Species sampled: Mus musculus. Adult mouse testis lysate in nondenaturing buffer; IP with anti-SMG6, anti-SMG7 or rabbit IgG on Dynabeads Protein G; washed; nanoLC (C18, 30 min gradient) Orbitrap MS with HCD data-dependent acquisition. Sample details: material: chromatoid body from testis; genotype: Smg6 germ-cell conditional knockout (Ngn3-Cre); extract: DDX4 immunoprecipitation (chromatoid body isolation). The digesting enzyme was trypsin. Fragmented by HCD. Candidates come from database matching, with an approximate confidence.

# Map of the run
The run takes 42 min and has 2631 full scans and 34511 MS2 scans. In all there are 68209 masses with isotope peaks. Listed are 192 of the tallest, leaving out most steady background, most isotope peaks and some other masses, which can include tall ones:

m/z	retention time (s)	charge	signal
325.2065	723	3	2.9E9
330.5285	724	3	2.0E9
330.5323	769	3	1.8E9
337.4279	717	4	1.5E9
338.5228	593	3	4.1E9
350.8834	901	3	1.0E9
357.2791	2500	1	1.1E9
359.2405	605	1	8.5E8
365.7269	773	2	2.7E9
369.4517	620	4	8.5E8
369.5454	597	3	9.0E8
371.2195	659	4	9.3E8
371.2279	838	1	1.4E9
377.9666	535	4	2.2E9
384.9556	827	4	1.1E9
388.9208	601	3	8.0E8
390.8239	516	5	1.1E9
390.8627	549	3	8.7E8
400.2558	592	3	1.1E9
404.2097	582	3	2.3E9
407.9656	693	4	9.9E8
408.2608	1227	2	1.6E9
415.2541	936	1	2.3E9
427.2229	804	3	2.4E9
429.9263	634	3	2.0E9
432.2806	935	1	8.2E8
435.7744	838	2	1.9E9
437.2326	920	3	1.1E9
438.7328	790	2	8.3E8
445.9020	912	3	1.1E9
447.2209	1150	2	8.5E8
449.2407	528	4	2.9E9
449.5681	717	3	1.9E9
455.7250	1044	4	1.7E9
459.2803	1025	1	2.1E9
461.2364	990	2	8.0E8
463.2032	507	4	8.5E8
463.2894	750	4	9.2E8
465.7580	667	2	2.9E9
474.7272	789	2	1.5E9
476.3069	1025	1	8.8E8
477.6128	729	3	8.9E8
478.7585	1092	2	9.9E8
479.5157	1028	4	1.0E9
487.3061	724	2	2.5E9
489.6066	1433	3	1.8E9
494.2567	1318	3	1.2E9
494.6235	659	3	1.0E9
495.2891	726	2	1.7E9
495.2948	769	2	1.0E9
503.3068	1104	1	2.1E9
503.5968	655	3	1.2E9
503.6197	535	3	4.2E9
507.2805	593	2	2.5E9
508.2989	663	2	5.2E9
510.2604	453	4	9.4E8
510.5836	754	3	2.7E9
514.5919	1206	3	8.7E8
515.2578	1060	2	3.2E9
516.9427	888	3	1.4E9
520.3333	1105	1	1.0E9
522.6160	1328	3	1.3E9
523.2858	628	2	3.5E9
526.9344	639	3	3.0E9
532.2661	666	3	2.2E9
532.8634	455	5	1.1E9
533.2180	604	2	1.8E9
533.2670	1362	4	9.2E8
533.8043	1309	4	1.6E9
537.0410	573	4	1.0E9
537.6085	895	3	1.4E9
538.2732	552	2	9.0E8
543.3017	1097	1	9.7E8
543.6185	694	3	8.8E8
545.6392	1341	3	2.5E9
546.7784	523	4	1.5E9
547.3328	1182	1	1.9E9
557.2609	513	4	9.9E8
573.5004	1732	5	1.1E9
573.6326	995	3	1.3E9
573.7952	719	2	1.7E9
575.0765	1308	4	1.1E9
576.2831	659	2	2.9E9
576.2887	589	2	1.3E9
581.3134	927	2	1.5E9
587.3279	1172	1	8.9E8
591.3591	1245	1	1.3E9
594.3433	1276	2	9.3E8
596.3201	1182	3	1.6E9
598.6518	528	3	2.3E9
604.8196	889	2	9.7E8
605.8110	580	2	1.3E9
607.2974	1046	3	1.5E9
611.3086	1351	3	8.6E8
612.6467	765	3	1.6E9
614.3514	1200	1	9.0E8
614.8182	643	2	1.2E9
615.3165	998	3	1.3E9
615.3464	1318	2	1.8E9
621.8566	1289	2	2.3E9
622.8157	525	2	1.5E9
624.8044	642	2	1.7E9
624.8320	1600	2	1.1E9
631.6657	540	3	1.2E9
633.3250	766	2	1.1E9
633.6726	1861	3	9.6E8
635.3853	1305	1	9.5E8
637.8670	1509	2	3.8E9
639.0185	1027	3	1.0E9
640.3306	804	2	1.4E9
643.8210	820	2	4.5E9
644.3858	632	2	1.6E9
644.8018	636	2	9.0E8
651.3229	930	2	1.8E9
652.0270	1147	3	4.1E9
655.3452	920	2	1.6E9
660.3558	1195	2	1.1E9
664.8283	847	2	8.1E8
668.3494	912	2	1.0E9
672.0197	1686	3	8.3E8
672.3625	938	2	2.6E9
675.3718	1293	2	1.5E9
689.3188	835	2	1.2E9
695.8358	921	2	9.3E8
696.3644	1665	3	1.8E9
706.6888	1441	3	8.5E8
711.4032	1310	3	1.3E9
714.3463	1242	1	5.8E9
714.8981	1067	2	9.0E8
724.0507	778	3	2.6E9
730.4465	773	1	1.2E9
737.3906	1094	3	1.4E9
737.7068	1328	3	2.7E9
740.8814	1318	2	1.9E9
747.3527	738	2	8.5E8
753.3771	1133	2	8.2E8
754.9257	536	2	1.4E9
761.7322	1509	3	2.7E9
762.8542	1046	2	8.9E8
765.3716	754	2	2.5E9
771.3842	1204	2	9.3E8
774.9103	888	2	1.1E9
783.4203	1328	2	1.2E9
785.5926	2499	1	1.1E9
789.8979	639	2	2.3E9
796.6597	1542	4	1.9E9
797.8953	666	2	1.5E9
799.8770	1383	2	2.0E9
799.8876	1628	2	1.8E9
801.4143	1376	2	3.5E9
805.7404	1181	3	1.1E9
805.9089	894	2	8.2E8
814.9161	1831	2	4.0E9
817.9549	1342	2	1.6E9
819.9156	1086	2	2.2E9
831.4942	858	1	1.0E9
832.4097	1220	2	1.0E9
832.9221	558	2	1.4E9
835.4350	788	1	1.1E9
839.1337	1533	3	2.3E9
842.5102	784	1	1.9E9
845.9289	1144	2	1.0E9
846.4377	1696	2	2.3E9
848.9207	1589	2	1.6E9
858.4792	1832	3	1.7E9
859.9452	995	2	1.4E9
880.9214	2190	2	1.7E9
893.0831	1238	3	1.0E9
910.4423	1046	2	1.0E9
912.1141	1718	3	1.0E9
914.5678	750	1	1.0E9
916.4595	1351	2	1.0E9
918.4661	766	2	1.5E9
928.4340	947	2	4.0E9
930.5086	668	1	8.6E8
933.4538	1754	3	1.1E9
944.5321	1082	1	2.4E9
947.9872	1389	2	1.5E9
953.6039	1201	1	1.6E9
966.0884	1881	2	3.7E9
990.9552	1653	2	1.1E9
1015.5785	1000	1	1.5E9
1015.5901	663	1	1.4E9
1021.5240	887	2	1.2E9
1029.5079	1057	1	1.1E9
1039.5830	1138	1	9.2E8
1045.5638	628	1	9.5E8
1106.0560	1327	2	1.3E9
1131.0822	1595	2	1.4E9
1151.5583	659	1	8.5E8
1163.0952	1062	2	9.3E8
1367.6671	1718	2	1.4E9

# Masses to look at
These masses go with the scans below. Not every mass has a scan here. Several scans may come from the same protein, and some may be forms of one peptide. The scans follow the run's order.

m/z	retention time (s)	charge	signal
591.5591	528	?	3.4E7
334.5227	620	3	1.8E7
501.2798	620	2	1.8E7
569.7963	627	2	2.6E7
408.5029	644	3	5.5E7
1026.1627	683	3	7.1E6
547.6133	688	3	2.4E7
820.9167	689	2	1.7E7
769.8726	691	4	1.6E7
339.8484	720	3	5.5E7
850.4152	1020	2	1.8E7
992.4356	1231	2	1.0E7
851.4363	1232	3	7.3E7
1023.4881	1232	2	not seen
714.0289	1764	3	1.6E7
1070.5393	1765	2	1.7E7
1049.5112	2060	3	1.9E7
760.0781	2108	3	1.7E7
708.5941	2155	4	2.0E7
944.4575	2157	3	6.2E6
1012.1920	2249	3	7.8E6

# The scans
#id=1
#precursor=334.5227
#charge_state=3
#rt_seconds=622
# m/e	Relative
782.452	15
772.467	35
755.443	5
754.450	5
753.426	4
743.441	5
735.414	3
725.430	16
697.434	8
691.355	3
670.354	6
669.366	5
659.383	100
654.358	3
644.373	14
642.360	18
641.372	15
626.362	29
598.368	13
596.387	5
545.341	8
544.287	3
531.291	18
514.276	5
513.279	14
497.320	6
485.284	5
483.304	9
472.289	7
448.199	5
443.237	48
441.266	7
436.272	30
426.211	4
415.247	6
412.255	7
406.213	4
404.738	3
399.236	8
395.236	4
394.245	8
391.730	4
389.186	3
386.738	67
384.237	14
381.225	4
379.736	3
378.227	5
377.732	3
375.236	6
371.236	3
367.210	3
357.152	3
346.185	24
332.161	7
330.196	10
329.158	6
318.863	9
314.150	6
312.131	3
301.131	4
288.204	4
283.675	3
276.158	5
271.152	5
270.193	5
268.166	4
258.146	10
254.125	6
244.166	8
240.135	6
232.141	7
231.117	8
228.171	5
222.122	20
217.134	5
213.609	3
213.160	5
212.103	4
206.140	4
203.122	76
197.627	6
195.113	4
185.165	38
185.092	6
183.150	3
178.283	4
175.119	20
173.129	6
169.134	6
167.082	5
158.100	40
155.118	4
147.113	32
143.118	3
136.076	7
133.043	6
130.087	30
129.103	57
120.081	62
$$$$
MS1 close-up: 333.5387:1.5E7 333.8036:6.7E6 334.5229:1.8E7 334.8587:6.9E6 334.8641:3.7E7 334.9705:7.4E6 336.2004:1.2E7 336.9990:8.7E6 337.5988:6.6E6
ID: KVPSFPNGR
Probability: 99%
Source protein: Intraflagellar transport protein 140 homolog (Ift140, E9PY46)
Interpreted peaks: 120.081 is immonium F | 175.119 is y1 | 197.627 is b4-H2O^2 | 213.609 is y4-NH3^2 | 222.122 is y4^2 | 228.171 is b2 | 232.141 is y2 | 329.158 is y3-NH3 | 346.185 is y3 | 394.245 is b4-H2O | 412.255 is b4 | 426.211 is y4-NH3 | 443.237 is y4

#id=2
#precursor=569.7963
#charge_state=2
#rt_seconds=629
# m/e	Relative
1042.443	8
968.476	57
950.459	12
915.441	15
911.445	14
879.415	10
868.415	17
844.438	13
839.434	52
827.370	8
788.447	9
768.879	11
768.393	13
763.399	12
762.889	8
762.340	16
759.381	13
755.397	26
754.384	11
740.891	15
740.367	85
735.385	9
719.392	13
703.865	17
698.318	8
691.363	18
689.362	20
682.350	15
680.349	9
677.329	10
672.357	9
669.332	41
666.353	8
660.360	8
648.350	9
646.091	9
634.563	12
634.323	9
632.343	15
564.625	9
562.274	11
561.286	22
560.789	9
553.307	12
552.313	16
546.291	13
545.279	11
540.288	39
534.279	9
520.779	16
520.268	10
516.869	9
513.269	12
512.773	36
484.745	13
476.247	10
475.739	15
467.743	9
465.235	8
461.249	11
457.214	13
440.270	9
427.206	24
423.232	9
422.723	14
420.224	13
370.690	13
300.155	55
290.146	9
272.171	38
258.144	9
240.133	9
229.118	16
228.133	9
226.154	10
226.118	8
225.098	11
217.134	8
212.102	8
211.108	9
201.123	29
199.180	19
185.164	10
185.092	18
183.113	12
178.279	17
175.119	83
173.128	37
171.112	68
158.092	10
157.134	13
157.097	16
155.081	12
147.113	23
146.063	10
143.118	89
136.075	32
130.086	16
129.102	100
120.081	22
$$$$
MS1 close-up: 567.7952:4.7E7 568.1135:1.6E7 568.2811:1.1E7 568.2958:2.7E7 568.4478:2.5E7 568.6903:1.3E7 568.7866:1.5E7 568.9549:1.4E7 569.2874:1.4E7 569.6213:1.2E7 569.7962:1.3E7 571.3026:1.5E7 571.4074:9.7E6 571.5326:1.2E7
ID: AVEVAELHDR
Probability: 99%
Source protein: Intraflagellar transport protein 140 homolog (Ift140, E9PY46)
Interpreted peaks: 143.118 is a2 | 158.092 is y1-NH3 | 171.112 is b2 | 175.119 is y1 | 290.146 is y2 | 300.155 is b3 | 370.690 is y6^2 | 420.224 is y7^2 | 427.206 is y3 | 475.739 is y8-H2O^2 | 484.745 is y8^2 | 534.279 is y9^2 | 540.288 is y4 | 560.789 is parent-H2O^2 | 561.286 is parent-NH3^2 | 669.332 is y5 | 740.367 is y6 | 839.434 is y7 | 950.459 is y8-H2O | 968.476 is y8

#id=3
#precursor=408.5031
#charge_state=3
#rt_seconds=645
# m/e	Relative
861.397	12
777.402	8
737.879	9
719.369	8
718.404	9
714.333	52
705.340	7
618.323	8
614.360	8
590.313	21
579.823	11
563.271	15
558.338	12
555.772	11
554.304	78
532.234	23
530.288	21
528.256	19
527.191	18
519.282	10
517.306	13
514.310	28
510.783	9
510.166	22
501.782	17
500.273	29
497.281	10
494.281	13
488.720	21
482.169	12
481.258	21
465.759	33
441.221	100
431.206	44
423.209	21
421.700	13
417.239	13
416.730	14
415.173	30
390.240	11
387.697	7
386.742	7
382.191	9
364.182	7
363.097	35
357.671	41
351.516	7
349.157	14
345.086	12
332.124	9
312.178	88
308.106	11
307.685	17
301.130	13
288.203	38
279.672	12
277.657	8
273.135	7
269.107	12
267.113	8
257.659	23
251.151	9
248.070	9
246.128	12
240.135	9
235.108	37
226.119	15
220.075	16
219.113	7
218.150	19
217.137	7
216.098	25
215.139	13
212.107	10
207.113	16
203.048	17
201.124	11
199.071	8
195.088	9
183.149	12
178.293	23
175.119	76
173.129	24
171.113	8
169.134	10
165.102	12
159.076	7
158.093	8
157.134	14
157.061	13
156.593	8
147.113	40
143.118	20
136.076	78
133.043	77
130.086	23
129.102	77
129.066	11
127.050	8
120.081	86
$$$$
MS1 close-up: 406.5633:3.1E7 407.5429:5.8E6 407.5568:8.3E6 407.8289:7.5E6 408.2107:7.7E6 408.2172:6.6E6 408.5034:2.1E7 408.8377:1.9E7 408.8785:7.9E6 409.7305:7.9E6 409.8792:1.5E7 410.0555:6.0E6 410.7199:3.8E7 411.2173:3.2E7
ID: C(+57.02)SDFC(+57.02)IEHR
Probability: 99%
Source protein: Intraflagellar transport protein 140 homolog (Ift140, E9PY46)
Interpreted peaks: 120.081 is immonium F | 133.043 is a1 | 156.593 is y2^2 | 158.093 is y1-NH3 | 175.119 is y1 | 212.107 is y3-H2O^2 | 220.075 is a2 | 248.070 is b2 | 277.657 is y4^2 | 308.106 is int FC(+57.02) | 312.178 is y2 | 345.086 is b3-H2O | 349.157 is y5-NH3^2 | 357.671 is y5^2 | 363.097 is b3 | 423.209 is y3-H2O | 431.206 is y6^2 | 441.221 is y3 | 482.169 is a4 | 488.720 is y7^2 | 510.166 is b4 | 532.234 is y8^2 | 554.304 is y4 | 714.333 is y5 | 861.397 is y6

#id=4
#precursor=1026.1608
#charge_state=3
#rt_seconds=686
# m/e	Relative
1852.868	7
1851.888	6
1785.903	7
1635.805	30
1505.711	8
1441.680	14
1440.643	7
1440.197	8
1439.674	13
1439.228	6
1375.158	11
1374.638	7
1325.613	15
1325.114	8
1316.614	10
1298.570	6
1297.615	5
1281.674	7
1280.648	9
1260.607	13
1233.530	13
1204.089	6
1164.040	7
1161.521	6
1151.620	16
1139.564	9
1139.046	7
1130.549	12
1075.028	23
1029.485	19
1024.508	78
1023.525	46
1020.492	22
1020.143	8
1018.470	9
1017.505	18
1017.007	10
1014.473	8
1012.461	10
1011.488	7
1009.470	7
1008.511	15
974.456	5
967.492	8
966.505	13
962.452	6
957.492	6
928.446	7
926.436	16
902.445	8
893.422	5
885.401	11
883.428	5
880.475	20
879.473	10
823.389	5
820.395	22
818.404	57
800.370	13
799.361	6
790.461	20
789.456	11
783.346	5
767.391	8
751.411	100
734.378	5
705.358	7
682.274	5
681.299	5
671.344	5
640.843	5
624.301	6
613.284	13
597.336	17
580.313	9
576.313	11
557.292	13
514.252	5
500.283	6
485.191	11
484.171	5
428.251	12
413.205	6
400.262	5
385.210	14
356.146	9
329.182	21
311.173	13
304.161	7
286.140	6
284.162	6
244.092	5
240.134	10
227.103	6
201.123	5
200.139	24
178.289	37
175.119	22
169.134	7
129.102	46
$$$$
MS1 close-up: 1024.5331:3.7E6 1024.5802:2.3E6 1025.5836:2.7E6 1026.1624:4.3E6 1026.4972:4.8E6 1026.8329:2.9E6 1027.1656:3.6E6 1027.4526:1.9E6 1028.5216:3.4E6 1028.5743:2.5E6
ID: AKEVENEQTPVSEPEEEKGSQPGPPVER
Probability: 99%
Source protein: Band 4.1-like protein 2 (Epb41l2, O70318)
Interpreted peaks: 175.119 is y1 | 200.139 is b2 | 227.103 is int EP | 244.092 is int EN | 284.162 is int PVS | 304.161 is y2 | 311.173 is b3-H2O | 329.182 is b3 | 356.146 is int EPE | 385.210 is int TPVS | 413.205 is int PVSE | 428.251 is b4 | 485.191 is int EPEE | 500.283 is y4 | 557.292 is b5 | 576.313 is y11^2 | 580.313 is y5-NH3 | 597.336 is y5 | 613.284 is int PEEEK | 640.843 is y12^2 | 671.344 is b6 | 705.358 is y13^2 | 734.378 is y7-NH3 | 751.411 is y7 | 783.346 is b7-NH3 | 800.370 is b7 | 818.404 is y15^2 | 879.473 is y8 | 926.436 is y17^2 | 928.446 is b8 | 966.505 is y9 | 1011.488 is b9-H2O | 1012.461 is b9-NH3 | 1018.470 is b18-H2O^2 | 1020.143 is parent-H2O^3 | 1020.492 is parent-NH3^3 | 1023.525 is y10 | 1024.508 is y19^2 | 1029.485 is b9 | 1075.028 is y20^2 | 1130.549 is y21-NH3^2 | 1139.046 is y21^2 | 1151.620 is y11 | 1260.607 is y23^2 | 1280.648 is y12 | 1316.614 is y24-NH3^2 | 1325.114 is y24^2 | 1325.613 is y24^2 iso1 | 1374.638 is y25^2 | 1441.680 is b13 | 1635.805 is y15 | 1851.888 is y17

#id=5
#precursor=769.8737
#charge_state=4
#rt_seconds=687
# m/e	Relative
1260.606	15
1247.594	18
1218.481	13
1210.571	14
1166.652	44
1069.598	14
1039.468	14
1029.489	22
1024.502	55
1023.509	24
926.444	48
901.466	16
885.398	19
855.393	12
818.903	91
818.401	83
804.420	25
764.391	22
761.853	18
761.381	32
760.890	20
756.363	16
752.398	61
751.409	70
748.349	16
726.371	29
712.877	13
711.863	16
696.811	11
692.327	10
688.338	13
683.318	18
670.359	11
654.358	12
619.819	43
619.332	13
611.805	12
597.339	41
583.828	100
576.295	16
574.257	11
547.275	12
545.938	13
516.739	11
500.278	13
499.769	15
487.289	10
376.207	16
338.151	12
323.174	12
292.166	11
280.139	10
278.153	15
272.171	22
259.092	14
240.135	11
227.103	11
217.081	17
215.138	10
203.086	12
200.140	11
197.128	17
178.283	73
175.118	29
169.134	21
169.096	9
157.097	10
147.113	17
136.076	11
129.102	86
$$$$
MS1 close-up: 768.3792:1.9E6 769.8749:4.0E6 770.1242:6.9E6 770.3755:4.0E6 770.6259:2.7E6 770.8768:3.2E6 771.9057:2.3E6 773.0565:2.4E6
Same neutral mass as scan 4, at another charge and at about the same time. The peaks in common include that scan's y4, y5, y7, y10, y15^2, y17^2, y19^2 and y23^2.
ID: AKEVENEQTPVSEPEEEKGSQPGPPVER
Probability: 90%
Source protein: Band 4.1-like protein 2 (Epb41l2, O70318)
Interpreted peaks: 175.118 is y1 | 200.140 is b2 | 376.207 is y7^2 | 500.278 is y4 | 545.938 is y15^3 | 597.339 is y5 | 654.358 is y6 | 751.409 is y7 | 818.401 is y15^2 | 818.903 is y15^2 iso1 | 926.444 is y17^2 | 1023.509 is y10 | 1024.502 is y19^2 | 1029.489 is b9 | 1260.606 is y23^2

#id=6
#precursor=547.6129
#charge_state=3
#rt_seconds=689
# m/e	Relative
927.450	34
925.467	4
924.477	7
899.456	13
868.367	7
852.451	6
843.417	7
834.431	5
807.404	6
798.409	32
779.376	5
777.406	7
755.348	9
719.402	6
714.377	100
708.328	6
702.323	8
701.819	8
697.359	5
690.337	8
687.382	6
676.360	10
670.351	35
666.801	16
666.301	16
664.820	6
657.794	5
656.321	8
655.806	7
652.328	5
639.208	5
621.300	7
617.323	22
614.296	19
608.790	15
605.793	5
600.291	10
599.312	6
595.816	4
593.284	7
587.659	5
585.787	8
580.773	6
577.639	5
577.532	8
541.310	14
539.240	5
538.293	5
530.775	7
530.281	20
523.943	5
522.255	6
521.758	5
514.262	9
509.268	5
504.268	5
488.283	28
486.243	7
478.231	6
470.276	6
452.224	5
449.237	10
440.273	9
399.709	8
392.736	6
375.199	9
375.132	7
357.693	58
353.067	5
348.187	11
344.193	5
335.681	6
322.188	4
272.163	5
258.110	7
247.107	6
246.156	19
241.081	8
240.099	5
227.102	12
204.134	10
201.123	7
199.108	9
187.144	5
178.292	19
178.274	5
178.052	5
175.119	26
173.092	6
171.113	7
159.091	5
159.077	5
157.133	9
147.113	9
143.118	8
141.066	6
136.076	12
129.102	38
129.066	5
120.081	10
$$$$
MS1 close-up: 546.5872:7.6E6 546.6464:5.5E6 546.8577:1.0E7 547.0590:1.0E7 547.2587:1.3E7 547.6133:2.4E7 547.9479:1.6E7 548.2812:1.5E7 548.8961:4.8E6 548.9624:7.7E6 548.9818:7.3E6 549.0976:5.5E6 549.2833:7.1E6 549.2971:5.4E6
ID: ALREAEQEPELEAR
Probability: 99%
Source protein: Intraflagellar transport protein 140 homolog (Ift140, E9PY46)
Interpreted peaks: 157.133 is a2 | 175.119 is y1 | 199.108 is int EP-CO | 227.102 is int EP | 240.099 is int EQ-H2O | 246.156 is y2 | 258.110 is int EQ | 335.681 is b6^2 | 357.693 is y6^2 | 375.199 is y3 | 399.709 is b7^2 | 470.276 is b4 | 486.243 is y8^2 | 488.283 is y4 | 541.310 is b5 | 599.312 is y5-H2O | 617.323 is y5 | 670.351 is b6 | 714.377 is y6 | 798.409 is b7 | 843.417 is y7 | 899.456 is a8 | 927.450 is b8

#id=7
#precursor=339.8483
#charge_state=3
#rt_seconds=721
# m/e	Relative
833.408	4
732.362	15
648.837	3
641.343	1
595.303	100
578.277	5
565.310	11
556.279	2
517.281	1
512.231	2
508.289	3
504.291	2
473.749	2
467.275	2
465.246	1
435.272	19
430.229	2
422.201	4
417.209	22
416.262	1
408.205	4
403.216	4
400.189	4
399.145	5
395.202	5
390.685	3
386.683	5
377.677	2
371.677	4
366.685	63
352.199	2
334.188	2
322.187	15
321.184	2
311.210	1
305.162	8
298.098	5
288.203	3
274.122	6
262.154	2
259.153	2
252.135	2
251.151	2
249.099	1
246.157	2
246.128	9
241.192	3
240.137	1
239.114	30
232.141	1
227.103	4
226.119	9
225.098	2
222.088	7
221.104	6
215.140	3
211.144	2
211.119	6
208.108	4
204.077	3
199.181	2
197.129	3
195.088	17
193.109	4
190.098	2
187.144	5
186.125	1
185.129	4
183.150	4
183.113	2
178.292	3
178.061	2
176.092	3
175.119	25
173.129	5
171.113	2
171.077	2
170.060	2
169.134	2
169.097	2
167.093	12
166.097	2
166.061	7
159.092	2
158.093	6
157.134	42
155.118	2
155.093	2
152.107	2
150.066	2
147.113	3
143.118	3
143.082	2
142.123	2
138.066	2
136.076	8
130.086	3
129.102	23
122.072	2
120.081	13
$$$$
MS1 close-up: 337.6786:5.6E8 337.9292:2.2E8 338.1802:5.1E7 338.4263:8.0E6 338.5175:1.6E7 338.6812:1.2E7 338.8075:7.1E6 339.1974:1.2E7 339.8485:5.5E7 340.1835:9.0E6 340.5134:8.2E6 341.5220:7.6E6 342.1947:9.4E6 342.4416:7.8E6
ID: ALTHC(+57.02)IFR
Probability: 99%
Source protein: Intraflagellar transport protein 140 homolog (Ift140, E9PY46)
Interpreted peaks: 120.081 is immonium F | 157.134 is a2 | 158.093 is y1-NH3 | 175.119 is y1 | 185.129 is b2 | 187.144 is int LT-CO | 197.129 is int LT-H2O | 211.119 is int TH-CO | 215.140 is int LT | 221.104 is int TH-H2O | 239.114 is int TH | 246.128 is int C(+57.02)I-CO | 274.122 is int C(+57.02)I | 298.098 is int HC(+57.02) | 305.162 is y2-NH3 | 322.187 is y2 | 334.188 is int LTH-H2O | 352.199 is int LTH | 366.685 is y5^2 | 399.145 is int THC(+57.02) | 408.205 is y6-H2O^2 | 417.209 is y6^2 | 435.272 is y3 | 473.749 is y7^2 | 512.231 is int LTHC(+57.02) | 578.277 is y4-NH3 | 595.303 is y4 | 732.362 is y5 | 833.408 is y6

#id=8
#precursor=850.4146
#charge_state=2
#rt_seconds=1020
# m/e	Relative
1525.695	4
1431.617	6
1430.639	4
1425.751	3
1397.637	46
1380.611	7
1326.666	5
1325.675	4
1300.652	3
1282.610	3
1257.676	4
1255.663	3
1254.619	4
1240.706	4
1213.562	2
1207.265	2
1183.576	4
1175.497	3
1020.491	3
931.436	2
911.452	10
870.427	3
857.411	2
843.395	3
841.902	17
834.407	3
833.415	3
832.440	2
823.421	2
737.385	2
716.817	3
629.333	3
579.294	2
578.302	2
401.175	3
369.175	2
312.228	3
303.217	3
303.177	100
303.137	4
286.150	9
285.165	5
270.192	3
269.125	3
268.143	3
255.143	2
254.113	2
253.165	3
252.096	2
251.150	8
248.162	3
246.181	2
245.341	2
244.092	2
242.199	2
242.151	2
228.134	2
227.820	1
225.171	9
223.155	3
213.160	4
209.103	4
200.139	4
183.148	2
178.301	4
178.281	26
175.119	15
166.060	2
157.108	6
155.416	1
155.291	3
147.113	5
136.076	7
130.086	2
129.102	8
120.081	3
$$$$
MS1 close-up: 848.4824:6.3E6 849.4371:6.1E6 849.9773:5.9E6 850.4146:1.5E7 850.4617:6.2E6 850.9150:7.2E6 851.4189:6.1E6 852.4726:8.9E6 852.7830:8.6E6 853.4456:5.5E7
ID: RLPSANMSYYVDQR
Probability: 99%
Source protein: Intraflagellar transport protein 140 homolog (Ift140, E9PY46)
Interpreted peaks: 136.076 is immonium Y | 157.108 is y1-H2O | 175.119 is y1 | 242.199 is a2 | 244.092 is int DQ | 253.165 is b2-NH3 | 270.192 is b2 | 285.165 is y2-H2O | 286.150 is y2-NH3 | 303.177 is y2 | 401.175 is y3-NH3 | 841.902 is parent-NH3^2 | 843.395 is y6 | 1020.491 is b9 | 1175.497 is y9 | 1183.576 is b10 | 1254.619 is a11 | 1282.610 is b11 | 1380.611 is b12-NH3 | 1397.637 is b12 | 1430.639 is y12 | 1525.695 is b13

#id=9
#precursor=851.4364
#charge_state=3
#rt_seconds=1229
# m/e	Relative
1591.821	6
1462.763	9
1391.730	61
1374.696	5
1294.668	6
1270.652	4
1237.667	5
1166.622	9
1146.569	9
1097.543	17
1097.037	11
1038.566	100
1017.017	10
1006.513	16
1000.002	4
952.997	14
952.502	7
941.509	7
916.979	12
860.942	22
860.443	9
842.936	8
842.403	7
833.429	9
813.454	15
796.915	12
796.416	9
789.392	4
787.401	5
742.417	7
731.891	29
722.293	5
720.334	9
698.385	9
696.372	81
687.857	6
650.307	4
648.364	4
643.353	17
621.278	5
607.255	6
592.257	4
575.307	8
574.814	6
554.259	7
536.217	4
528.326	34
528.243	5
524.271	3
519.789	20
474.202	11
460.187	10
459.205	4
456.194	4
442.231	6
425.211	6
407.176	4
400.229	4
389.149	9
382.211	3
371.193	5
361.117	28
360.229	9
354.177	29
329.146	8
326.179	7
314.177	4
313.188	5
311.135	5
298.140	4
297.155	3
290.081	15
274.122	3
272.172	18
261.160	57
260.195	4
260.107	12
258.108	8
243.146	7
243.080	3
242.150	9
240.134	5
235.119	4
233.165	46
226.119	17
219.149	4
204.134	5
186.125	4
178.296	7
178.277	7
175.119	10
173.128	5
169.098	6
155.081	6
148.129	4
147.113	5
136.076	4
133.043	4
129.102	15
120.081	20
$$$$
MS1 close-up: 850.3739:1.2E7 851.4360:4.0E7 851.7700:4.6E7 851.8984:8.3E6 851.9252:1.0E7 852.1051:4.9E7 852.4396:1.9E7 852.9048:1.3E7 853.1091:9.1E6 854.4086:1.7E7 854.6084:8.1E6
ID: LFVC(+57.02)EALQEAPGAQPQAVDKQPR
Probability: 99%
Source protein: Intraflagellar transport protein 140 homolog (Ift140, E9PY46)
Interpreted peaks: 120.081 is immonium F | 133.043 is immonium C(cam) | 155.081 is int PG | 169.098 is int AP | 175.119 is y1 | 226.119 is int QP | 233.165 is a2 | 242.150 is int LQ | 243.146 is b2-H2O | 258.108 is int QE | 260.107 is int VC(+57.02) | 261.160 is b2 | 272.172 is y2 | 290.081 is int C(+57.02)E | 297.155 is int AQP | 298.140 is int EAP | 311.135 is int QEA-H2O | 313.188 is int ALQ | 329.146 is int QEA | 354.177 is int QPQ | 360.229 is b3 | 361.117 is int C(+57.02)EA | 371.193 is int LQE | 389.149 is int VC(+57.02)E | 400.229 is y3 | 407.176 is int FVC(+57.02) | 425.211 is int AQPQ | 442.231 is int EALQ | 460.187 is int VC(+57.02)EA | 474.202 is int C(+57.02)EAL | 519.789 is y9^2 | 528.326 is y4 | 536.217 is int FVC(+57.02)E | 574.814 is y10-H2O^2 | 575.307 is y10-NH3^2 | 643.353 is y5 | 687.857 is y13-NH3^2 | 696.372 is y13^2 | 720.334 is b6 | 731.891 is y14^2 | 742.417 is y6 | 787.401 is y15-H2O^2 | 796.416 is y15^2 | 796.915 is y15^2 iso1 | 813.454 is y7 | 833.429 is b7 | 860.443 is y16^2 | 916.979 is y17^2 | 941.509 is y8 | 952.502 is y18^2 | 952.997 is y18^2 iso1 | 1017.017 is y19^2 | 1038.566 is y9 | 1097.037 is y20^2 | 1097.543 is y20^2 iso1 | 1146.569 is y21^2 | 1166.622 is y10 | 1237.667 is y11 | 1294.668 is y12 | 1374.696 is y13-NH3 | 1391.730 is y13 | 1462.763 is y14 | 1591.821 is y15

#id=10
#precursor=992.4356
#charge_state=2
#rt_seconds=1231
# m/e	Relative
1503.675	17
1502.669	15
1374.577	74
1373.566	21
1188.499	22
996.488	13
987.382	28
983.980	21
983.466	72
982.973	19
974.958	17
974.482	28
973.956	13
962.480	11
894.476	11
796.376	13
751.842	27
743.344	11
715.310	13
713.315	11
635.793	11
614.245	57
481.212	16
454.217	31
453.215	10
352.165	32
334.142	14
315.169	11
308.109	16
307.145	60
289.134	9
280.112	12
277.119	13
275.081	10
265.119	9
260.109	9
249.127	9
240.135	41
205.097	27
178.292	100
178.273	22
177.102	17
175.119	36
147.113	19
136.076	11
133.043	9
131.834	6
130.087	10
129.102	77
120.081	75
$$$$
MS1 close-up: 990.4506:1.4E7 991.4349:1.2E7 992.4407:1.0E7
ID: FGFEKGESINC(+57.02)VC(+57.02)FC(+57.02)K as its M+2 isotope
Probability: 99%
Source protein: Intraflagellar transport protein 140 homolog (Ift140, E9PY46)
Interpreted peaks: 120.081 is immonium F | 129.102 is y1-H2O | 130.087 is y1-NH3 | 133.043 is immonium C(cam) | 147.113 is y1 | 177.102 is a2 | 205.097 is b2 | 289.134 is y2-H2O | 307.145 is y2 | 315.169 is int EKG | 334.142 is int GFE | 352.165 is b3 | 453.215 is a4 | 454.217 is y3 | 481.212 is b4 | 614.245 is y4 | 713.315 is y5 | 987.382 is y7 | 1373.566 is y11 | 1374.577 is y11 iso1

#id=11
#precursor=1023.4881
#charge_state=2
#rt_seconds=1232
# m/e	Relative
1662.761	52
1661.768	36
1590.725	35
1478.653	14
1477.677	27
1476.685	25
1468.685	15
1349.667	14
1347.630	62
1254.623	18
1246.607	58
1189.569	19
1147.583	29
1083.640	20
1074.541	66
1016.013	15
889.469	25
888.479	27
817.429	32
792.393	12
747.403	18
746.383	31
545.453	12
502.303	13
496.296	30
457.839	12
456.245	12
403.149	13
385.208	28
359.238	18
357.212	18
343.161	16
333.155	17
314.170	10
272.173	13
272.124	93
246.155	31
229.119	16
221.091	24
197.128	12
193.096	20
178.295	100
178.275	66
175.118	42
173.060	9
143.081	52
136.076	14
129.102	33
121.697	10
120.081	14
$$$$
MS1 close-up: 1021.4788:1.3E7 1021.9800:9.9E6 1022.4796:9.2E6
ID: AAEIANETGDWAASYHLAR
Probability: 99%
Source protein: Intraflagellar transport protein 140 homolog (Ift140, E9PY46)
Interpreted peaks: 136.076 is immonium Y | 143.081 is b2 | 175.118 is y1 | 246.155 is y2 | 272.124 is b3 | 314.170 is int AEI | 357.212 is a4 | 359.238 is y3 | 385.208 is b4 | 456.245 is b5 | 496.296 is y4 | 746.383 is y6 | 817.429 is y7 | 1074.541 is y9 | 1189.569 is y10 | 1246.607 is y11 | 1347.630 is y12 | 1476.685 is y13 | 1477.677 is y13 iso1 | 1590.725 is y14 | 1661.768 is y15 | 1662.761 is y15 iso1

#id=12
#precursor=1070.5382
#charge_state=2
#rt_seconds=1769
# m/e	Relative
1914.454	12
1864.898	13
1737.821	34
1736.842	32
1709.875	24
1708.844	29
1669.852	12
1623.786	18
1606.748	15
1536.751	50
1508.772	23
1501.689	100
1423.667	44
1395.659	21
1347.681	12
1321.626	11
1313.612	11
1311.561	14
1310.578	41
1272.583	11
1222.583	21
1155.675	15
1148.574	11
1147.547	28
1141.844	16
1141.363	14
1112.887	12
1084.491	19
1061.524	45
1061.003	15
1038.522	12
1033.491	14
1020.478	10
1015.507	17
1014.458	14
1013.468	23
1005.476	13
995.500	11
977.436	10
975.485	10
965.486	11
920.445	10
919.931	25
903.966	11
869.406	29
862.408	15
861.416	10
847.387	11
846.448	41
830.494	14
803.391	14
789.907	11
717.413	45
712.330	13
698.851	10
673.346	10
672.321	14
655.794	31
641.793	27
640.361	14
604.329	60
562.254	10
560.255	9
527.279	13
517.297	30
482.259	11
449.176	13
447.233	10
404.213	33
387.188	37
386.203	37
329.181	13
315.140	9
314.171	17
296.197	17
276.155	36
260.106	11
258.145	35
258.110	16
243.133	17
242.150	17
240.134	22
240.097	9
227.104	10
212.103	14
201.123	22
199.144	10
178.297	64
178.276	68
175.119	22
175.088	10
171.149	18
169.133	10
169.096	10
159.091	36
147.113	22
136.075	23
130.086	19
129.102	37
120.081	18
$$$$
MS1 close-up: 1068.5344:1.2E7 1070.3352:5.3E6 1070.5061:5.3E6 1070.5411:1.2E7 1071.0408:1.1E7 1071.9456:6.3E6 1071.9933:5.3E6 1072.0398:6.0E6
ID: FWDLERGENYILSLQEK
Probability: 99%
Source protein: Intraflagellar transport protein 140 homolog (Ift140, E9PY46)
Interpreted peaks: 120.081 is immonium F | 129.102 is y1-H2O | 130.086 is y1-NH3 | 136.075 is immonium Y | 147.113 is y1 | 159.091 is immonium W | 201.123 is int LS | 240.097 is int QE-H2O | 242.150 is int LQ | 243.133 is int LE | 258.110 is int QE | 258.145 is y2-H2O | 276.155 is y2 | 329.181 is int SLQ | 386.203 is y3-H2O | 387.188 is y3-NH3 | 404.213 is y3 | 449.176 is b3 | 517.297 is y4 | 604.329 is y5 | 655.794 is b10^2 | 712.330 is b11^2 | 717.413 is y6 | 789.907 is y13^2 | 803.391 is b13-H2O^2 | 830.494 is y7 | 846.448 is y14^2 | 903.966 is y15^2 | 1061.524 is parent-H2O^2 | 1310.578 is b10 | 1395.659 is a11 | 1423.667 is b11 | 1536.751 is b12 | 1606.748 is b13-NH3 | 1623.786 is b13 | 1736.842 is b14 | 1864.898 is b15

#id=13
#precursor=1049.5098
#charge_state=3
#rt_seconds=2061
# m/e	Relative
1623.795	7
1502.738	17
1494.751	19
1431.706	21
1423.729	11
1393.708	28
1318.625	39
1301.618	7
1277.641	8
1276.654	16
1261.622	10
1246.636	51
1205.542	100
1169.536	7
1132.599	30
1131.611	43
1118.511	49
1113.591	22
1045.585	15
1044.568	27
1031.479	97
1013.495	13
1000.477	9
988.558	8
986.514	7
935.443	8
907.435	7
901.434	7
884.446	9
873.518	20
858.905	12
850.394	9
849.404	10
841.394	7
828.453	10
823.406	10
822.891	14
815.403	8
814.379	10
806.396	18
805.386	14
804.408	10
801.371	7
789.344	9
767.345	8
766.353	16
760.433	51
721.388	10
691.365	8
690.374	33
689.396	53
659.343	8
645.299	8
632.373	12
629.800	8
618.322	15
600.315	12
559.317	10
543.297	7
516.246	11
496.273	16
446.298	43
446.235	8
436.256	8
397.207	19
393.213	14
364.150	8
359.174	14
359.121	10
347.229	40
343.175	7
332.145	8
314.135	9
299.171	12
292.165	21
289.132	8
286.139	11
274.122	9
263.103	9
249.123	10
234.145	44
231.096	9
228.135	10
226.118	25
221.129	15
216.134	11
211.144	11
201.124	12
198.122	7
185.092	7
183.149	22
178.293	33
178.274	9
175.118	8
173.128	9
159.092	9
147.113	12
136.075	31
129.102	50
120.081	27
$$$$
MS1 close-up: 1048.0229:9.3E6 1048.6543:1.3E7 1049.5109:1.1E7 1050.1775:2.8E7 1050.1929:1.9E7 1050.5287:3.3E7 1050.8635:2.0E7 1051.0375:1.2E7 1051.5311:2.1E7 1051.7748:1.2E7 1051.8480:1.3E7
ID: LC(+57.02)KENGLDDQLMNLALLSSPEDMIEAAR
Probability: 99%
Source protein: Intraflagellar transport protein 140 homolog (Ift140, E9PY46)
Interpreted peaks: 175.118 is y1 | 274.122 is b2 | 286.139 is int GLD | 299.171 is int NLA | 314.135 is int SPE | 359.121 is int DDQ | 359.174 is int LMN | 446.235 is y4 | 516.246 is y9^2 | 559.317 is y5 | 645.299 is b5 | 766.353 is b13^2 | 805.386 is y7 | 814.379 is b14-NH3^2 | 815.403 is b7 | 822.891 is b14^2 | 849.404 is b15-H2O^2 | 1031.479 is y9 | 1118.511 is y10 | 1205.542 is y11 | 1301.618 is y12-NH3 | 1318.625 is y12 | 1431.706 is y13 | 1502.738 is y14
Probable co-eluting peptide: YKTPQPIGEVYFTETFDSGNLAGWVLSK [z=3] - 147.113 is y1 | 234.145 is y2 | 292.165 is b2 | 347.229 is y3 | 393.213 is b3 | 446.298 is y4 | 618.322 is b5 | 632.373 is y5 | 689.396 is y6 | 760.433 is y7 | 828.453 is b7 | 873.518 is y8 | 1113.591 is b10 | 1131.611 is y11 | 1246.636 is y12 | 1276.654 is b11 | 1393.708 is y13 | 1423.729 is b12 | 1494.751 is y14 | 1623.795 is y15

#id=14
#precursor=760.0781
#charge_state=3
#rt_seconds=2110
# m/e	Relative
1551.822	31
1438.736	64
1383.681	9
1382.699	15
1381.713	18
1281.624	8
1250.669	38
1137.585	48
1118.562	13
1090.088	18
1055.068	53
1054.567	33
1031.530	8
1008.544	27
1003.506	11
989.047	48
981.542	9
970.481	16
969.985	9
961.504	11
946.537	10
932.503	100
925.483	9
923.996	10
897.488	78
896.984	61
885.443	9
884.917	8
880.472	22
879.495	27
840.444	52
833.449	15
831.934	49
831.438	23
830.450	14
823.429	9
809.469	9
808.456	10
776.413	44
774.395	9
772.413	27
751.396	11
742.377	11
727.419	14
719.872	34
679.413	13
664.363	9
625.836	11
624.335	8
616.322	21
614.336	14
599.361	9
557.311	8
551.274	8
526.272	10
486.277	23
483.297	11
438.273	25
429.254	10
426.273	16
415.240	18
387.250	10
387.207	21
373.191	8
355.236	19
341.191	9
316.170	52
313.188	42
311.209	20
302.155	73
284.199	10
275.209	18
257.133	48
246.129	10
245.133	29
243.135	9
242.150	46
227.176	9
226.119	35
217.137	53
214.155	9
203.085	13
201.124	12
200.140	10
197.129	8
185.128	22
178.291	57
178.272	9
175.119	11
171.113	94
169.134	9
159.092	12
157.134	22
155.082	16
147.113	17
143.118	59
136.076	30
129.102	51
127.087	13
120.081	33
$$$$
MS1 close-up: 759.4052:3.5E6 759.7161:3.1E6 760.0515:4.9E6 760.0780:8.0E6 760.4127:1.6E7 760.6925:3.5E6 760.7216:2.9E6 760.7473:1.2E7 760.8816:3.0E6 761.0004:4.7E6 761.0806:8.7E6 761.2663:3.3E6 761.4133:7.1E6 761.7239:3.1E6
ID: VAMLAIQLGMLEEAEQLYKK
Probability: 99%
Source protein: Intraflagellar transport protein 140 homolog (Ift140, E9PY46)
Interpreted peaks: 129.102 is y1-H2O | 136.076 is immonium Y | 143.118 is a2 | 147.113 is y1 | 157.134 is int LA-CO | 171.113 is b2 | 185.128 is int LA | 203.085 is int AM | 214.155 is int IQ-CO | 217.137 is int ML-CO | 242.150 is int IQ | 243.135 is int LE | 245.133 is int ML | 275.209 is y2 | 302.155 is b3 | 313.188 is int AIQ | 316.170 is int AML | 355.236 is int IQL | 387.207 is int AMLA | 415.240 is b4 | 426.273 is int LAIQ | 429.254 is int MLAI | 438.273 is y3 | 486.277 is b5 | 599.361 is b6 | 625.836 is y10^2 | 679.413 is y5 | 719.872 is y12^2 | 727.419 is b7 | 776.413 is y13^2 | 808.456 is y6 | 831.438 is y14-H2O^2 | 831.934 is y14-NH3^2 | 840.444 is y14^2 | 879.495 is y7 | 896.984 is y15^2 | 897.488 is y15^2 iso1 | 923.996 is y16-NH3^2 | 932.503 is y16^2 | 989.047 is y17^2 | 1008.544 is y8 | 1054.567 is y18^2 | 1055.068 is y18^2 iso1 | 1090.088 is y19^2 | 1137.585 is y9 | 1250.669 is y10 | 1381.713 is y11 | 1382.699 is b13-NH3 | 1438.736 is y12 | 1551.822 is y13
Probable co-eluting peptide: GPAIGIDLGTTYSC(+57.02)VGVFQHGK [z=3] - 155.082 is b2 | 226.119 is b3 | 616.322 is y5 | 624.335 is b7 | 772.413 is y7

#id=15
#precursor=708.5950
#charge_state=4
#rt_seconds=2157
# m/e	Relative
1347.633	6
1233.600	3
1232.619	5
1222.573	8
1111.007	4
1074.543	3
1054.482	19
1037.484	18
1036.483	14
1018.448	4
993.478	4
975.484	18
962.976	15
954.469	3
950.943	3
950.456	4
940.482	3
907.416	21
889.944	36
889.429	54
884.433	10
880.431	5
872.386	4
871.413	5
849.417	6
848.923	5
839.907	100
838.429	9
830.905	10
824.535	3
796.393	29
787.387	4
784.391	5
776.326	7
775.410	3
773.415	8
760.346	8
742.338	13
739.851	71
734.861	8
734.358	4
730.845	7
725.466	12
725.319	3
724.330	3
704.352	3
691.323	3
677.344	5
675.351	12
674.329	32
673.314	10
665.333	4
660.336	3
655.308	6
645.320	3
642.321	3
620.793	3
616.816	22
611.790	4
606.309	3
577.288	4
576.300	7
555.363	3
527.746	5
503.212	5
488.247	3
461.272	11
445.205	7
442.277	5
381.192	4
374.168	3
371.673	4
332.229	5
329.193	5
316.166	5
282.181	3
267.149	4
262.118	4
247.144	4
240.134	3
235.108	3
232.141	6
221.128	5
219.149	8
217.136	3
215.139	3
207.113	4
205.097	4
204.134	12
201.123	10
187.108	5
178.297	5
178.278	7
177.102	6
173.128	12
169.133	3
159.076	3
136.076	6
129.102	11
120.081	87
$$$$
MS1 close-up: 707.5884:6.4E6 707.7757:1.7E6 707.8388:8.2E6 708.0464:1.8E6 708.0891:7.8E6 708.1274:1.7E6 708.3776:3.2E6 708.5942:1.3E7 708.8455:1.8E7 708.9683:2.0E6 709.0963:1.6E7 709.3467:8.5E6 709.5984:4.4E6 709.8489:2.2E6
ID: TGSQEGLSFFVSLMDGTVHYVDEKGK
Probability: 99%
Source protein: Intraflagellar transport protein 140 homolog (Ift140, E9PY46)
Interpreted peaks: 120.081 is immonium F | 129.102 is y1-H2O | 136.076 is immonium Y | 159.076 is b2 | 173.128 is int LS-CO | 187.108 is y2-NH3 | 201.123 is int LS | 204.134 is y2 | 207.113 is int SF-CO | 219.149 is int FV-CO | 235.108 is int SF | 247.144 is int FV | 332.229 is y3 | 374.168 is b4 | 461.272 is y4 | 488.247 is y8^2 | 503.212 is b5 | 576.300 is y5 | 616.816 is y11^2 | 642.321 is y17^3 | 645.320 is a7 | 655.308 is b7-H2O | 673.314 is b7 | 674.329 is y12^2 | 730.845 is y13-H2O^2 | 739.851 is y13^2 | 742.338 is b8-H2O | 760.346 is b8 | 787.387 is y14-H2O^2 | 796.393 is y14^2 | 830.905 is y15-H2O^2 | 838.429 is y7 | 839.907 is y15^2 | 880.431 is y16-H2O^2 | 907.416 is b9 | 954.469 is y17-NH3^2 | 962.976 is y17^2 | 975.484 is y8 | 1054.482 is b10 | 1222.573 is b12-H2O | 1232.619 is y11

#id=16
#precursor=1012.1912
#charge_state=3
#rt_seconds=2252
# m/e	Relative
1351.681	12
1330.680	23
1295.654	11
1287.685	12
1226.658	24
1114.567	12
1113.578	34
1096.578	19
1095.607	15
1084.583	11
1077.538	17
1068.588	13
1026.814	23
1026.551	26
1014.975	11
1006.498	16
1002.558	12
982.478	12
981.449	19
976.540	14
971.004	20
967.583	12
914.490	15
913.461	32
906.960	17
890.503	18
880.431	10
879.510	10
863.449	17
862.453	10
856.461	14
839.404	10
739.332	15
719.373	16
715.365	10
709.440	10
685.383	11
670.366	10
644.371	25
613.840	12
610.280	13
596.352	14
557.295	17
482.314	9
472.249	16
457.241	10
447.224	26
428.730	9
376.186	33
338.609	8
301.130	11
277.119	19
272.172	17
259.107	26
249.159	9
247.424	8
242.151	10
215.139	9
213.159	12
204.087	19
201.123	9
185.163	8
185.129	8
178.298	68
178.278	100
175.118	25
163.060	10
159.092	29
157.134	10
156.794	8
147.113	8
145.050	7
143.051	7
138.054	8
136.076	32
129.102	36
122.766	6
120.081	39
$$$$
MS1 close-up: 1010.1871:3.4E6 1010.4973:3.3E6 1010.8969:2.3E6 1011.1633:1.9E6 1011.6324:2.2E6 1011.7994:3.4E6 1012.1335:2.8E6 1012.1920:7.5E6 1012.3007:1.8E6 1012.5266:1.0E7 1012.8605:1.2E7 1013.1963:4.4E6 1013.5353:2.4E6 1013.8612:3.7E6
ID: (+42.01)-SFVAYEELIKEGDTAILSLGHGSMVAVR
Probability: 99%
Source protein: tRNA (adenine(58)-N(1))-methyltransferase catalytic subunit TRMT61A (Trmt61a, Q80XC2)
Interpreted peaks: 120.081 is immonium F | 136.076 is immonium Y | 175.118 is y1 | 259.107 is b2-H2O | 277.119 is b2 | 376.186 is b3 | 428.730 is y8^2 | 447.224 is b4 | 457.241 is y9^2 | 557.295 is y11^2 | 610.280 is b5 | 613.840 is y12^2 | 719.373 is y7 | 739.332 is b6 | 839.404 is y8-NH3 | 856.461 is y8 | 906.960 is y18^2 | 913.461 is y9 | 971.004 is y19^2 | 981.449 is b8 | 1006.498 is parent-NH3^3 | 1026.551 is y10 | 1096.578 is y11-NH3 | 1113.578 is y11 | 1226.658 is y12 | 1351.681 is b11

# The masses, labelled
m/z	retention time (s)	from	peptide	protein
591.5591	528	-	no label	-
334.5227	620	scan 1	KVPSFPNGR	Ift140
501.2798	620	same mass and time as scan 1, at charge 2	KVPSFPNGR	Ift140
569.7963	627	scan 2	AVEVAELHDR	Ift140
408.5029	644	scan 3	C(+57.02)SDFC(+57.02)IEHR	Ift140
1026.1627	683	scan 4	AKEVENEQTPVSEPEEEKGSQPGPPVER	Epb41l2
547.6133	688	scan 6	ALREAEQEPELEAR	Ift140
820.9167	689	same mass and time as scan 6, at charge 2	ALREAEQEPELEAR	Ift140
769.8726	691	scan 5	AKEVENEQTPVSEPEEEKGSQPGPPVER	Epb41l2
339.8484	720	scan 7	ALTHC(+57.02)IFR	Ift140
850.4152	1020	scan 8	RLPSANMSYYVDQR	Ift140
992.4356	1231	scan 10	FGFEKGESINC(+57.02)VC(+57.02)FC(+57.02)K as its M+2 isotope	Ift140
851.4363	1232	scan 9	LFVC(+57.02)EALQEAPGAQPQAVDKQPR	Ift140
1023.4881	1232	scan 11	AAEIANETGDWAASYHLAR	Ift140
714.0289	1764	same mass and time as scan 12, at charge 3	FWDLERGENYILSLQEK	Ift140
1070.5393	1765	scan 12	FWDLERGENYILSLQEK	Ift140
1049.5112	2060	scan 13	LC(+57.02)KENGLDDQLMNLALLSSPEDMIEAAR	Ift140
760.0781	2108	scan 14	VAMLAIQLGMLEEAEQLYKK	Ift140
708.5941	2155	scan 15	TGSQEGLSFFVSLMDGTVHYVDEKGK	Ift140
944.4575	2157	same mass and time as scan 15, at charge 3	TGSQEGLSFFVSLMDGTVHYVDEKGK	Ift140
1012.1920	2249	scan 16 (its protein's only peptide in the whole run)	(+42.01)-SFVAYEELIKEGDTAILSLGHGSMVAVR	Trmt61a (rests on one peptide)

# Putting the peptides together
- Scans 1, 2, 3, 6, 7, 8, 9, 10, 11, 12, 13, 14 and 15: 13 peptides of Intraflagellar transport protein 140 homolog (Ift140, E9PY46). These scans cover residues 151-158, 197-222, 302-334, 353-361, 660-682, 836-869, 889-898, 1001-1019, 1046-1073, 1130-1138 and 1406-1419 of its 1464 residues.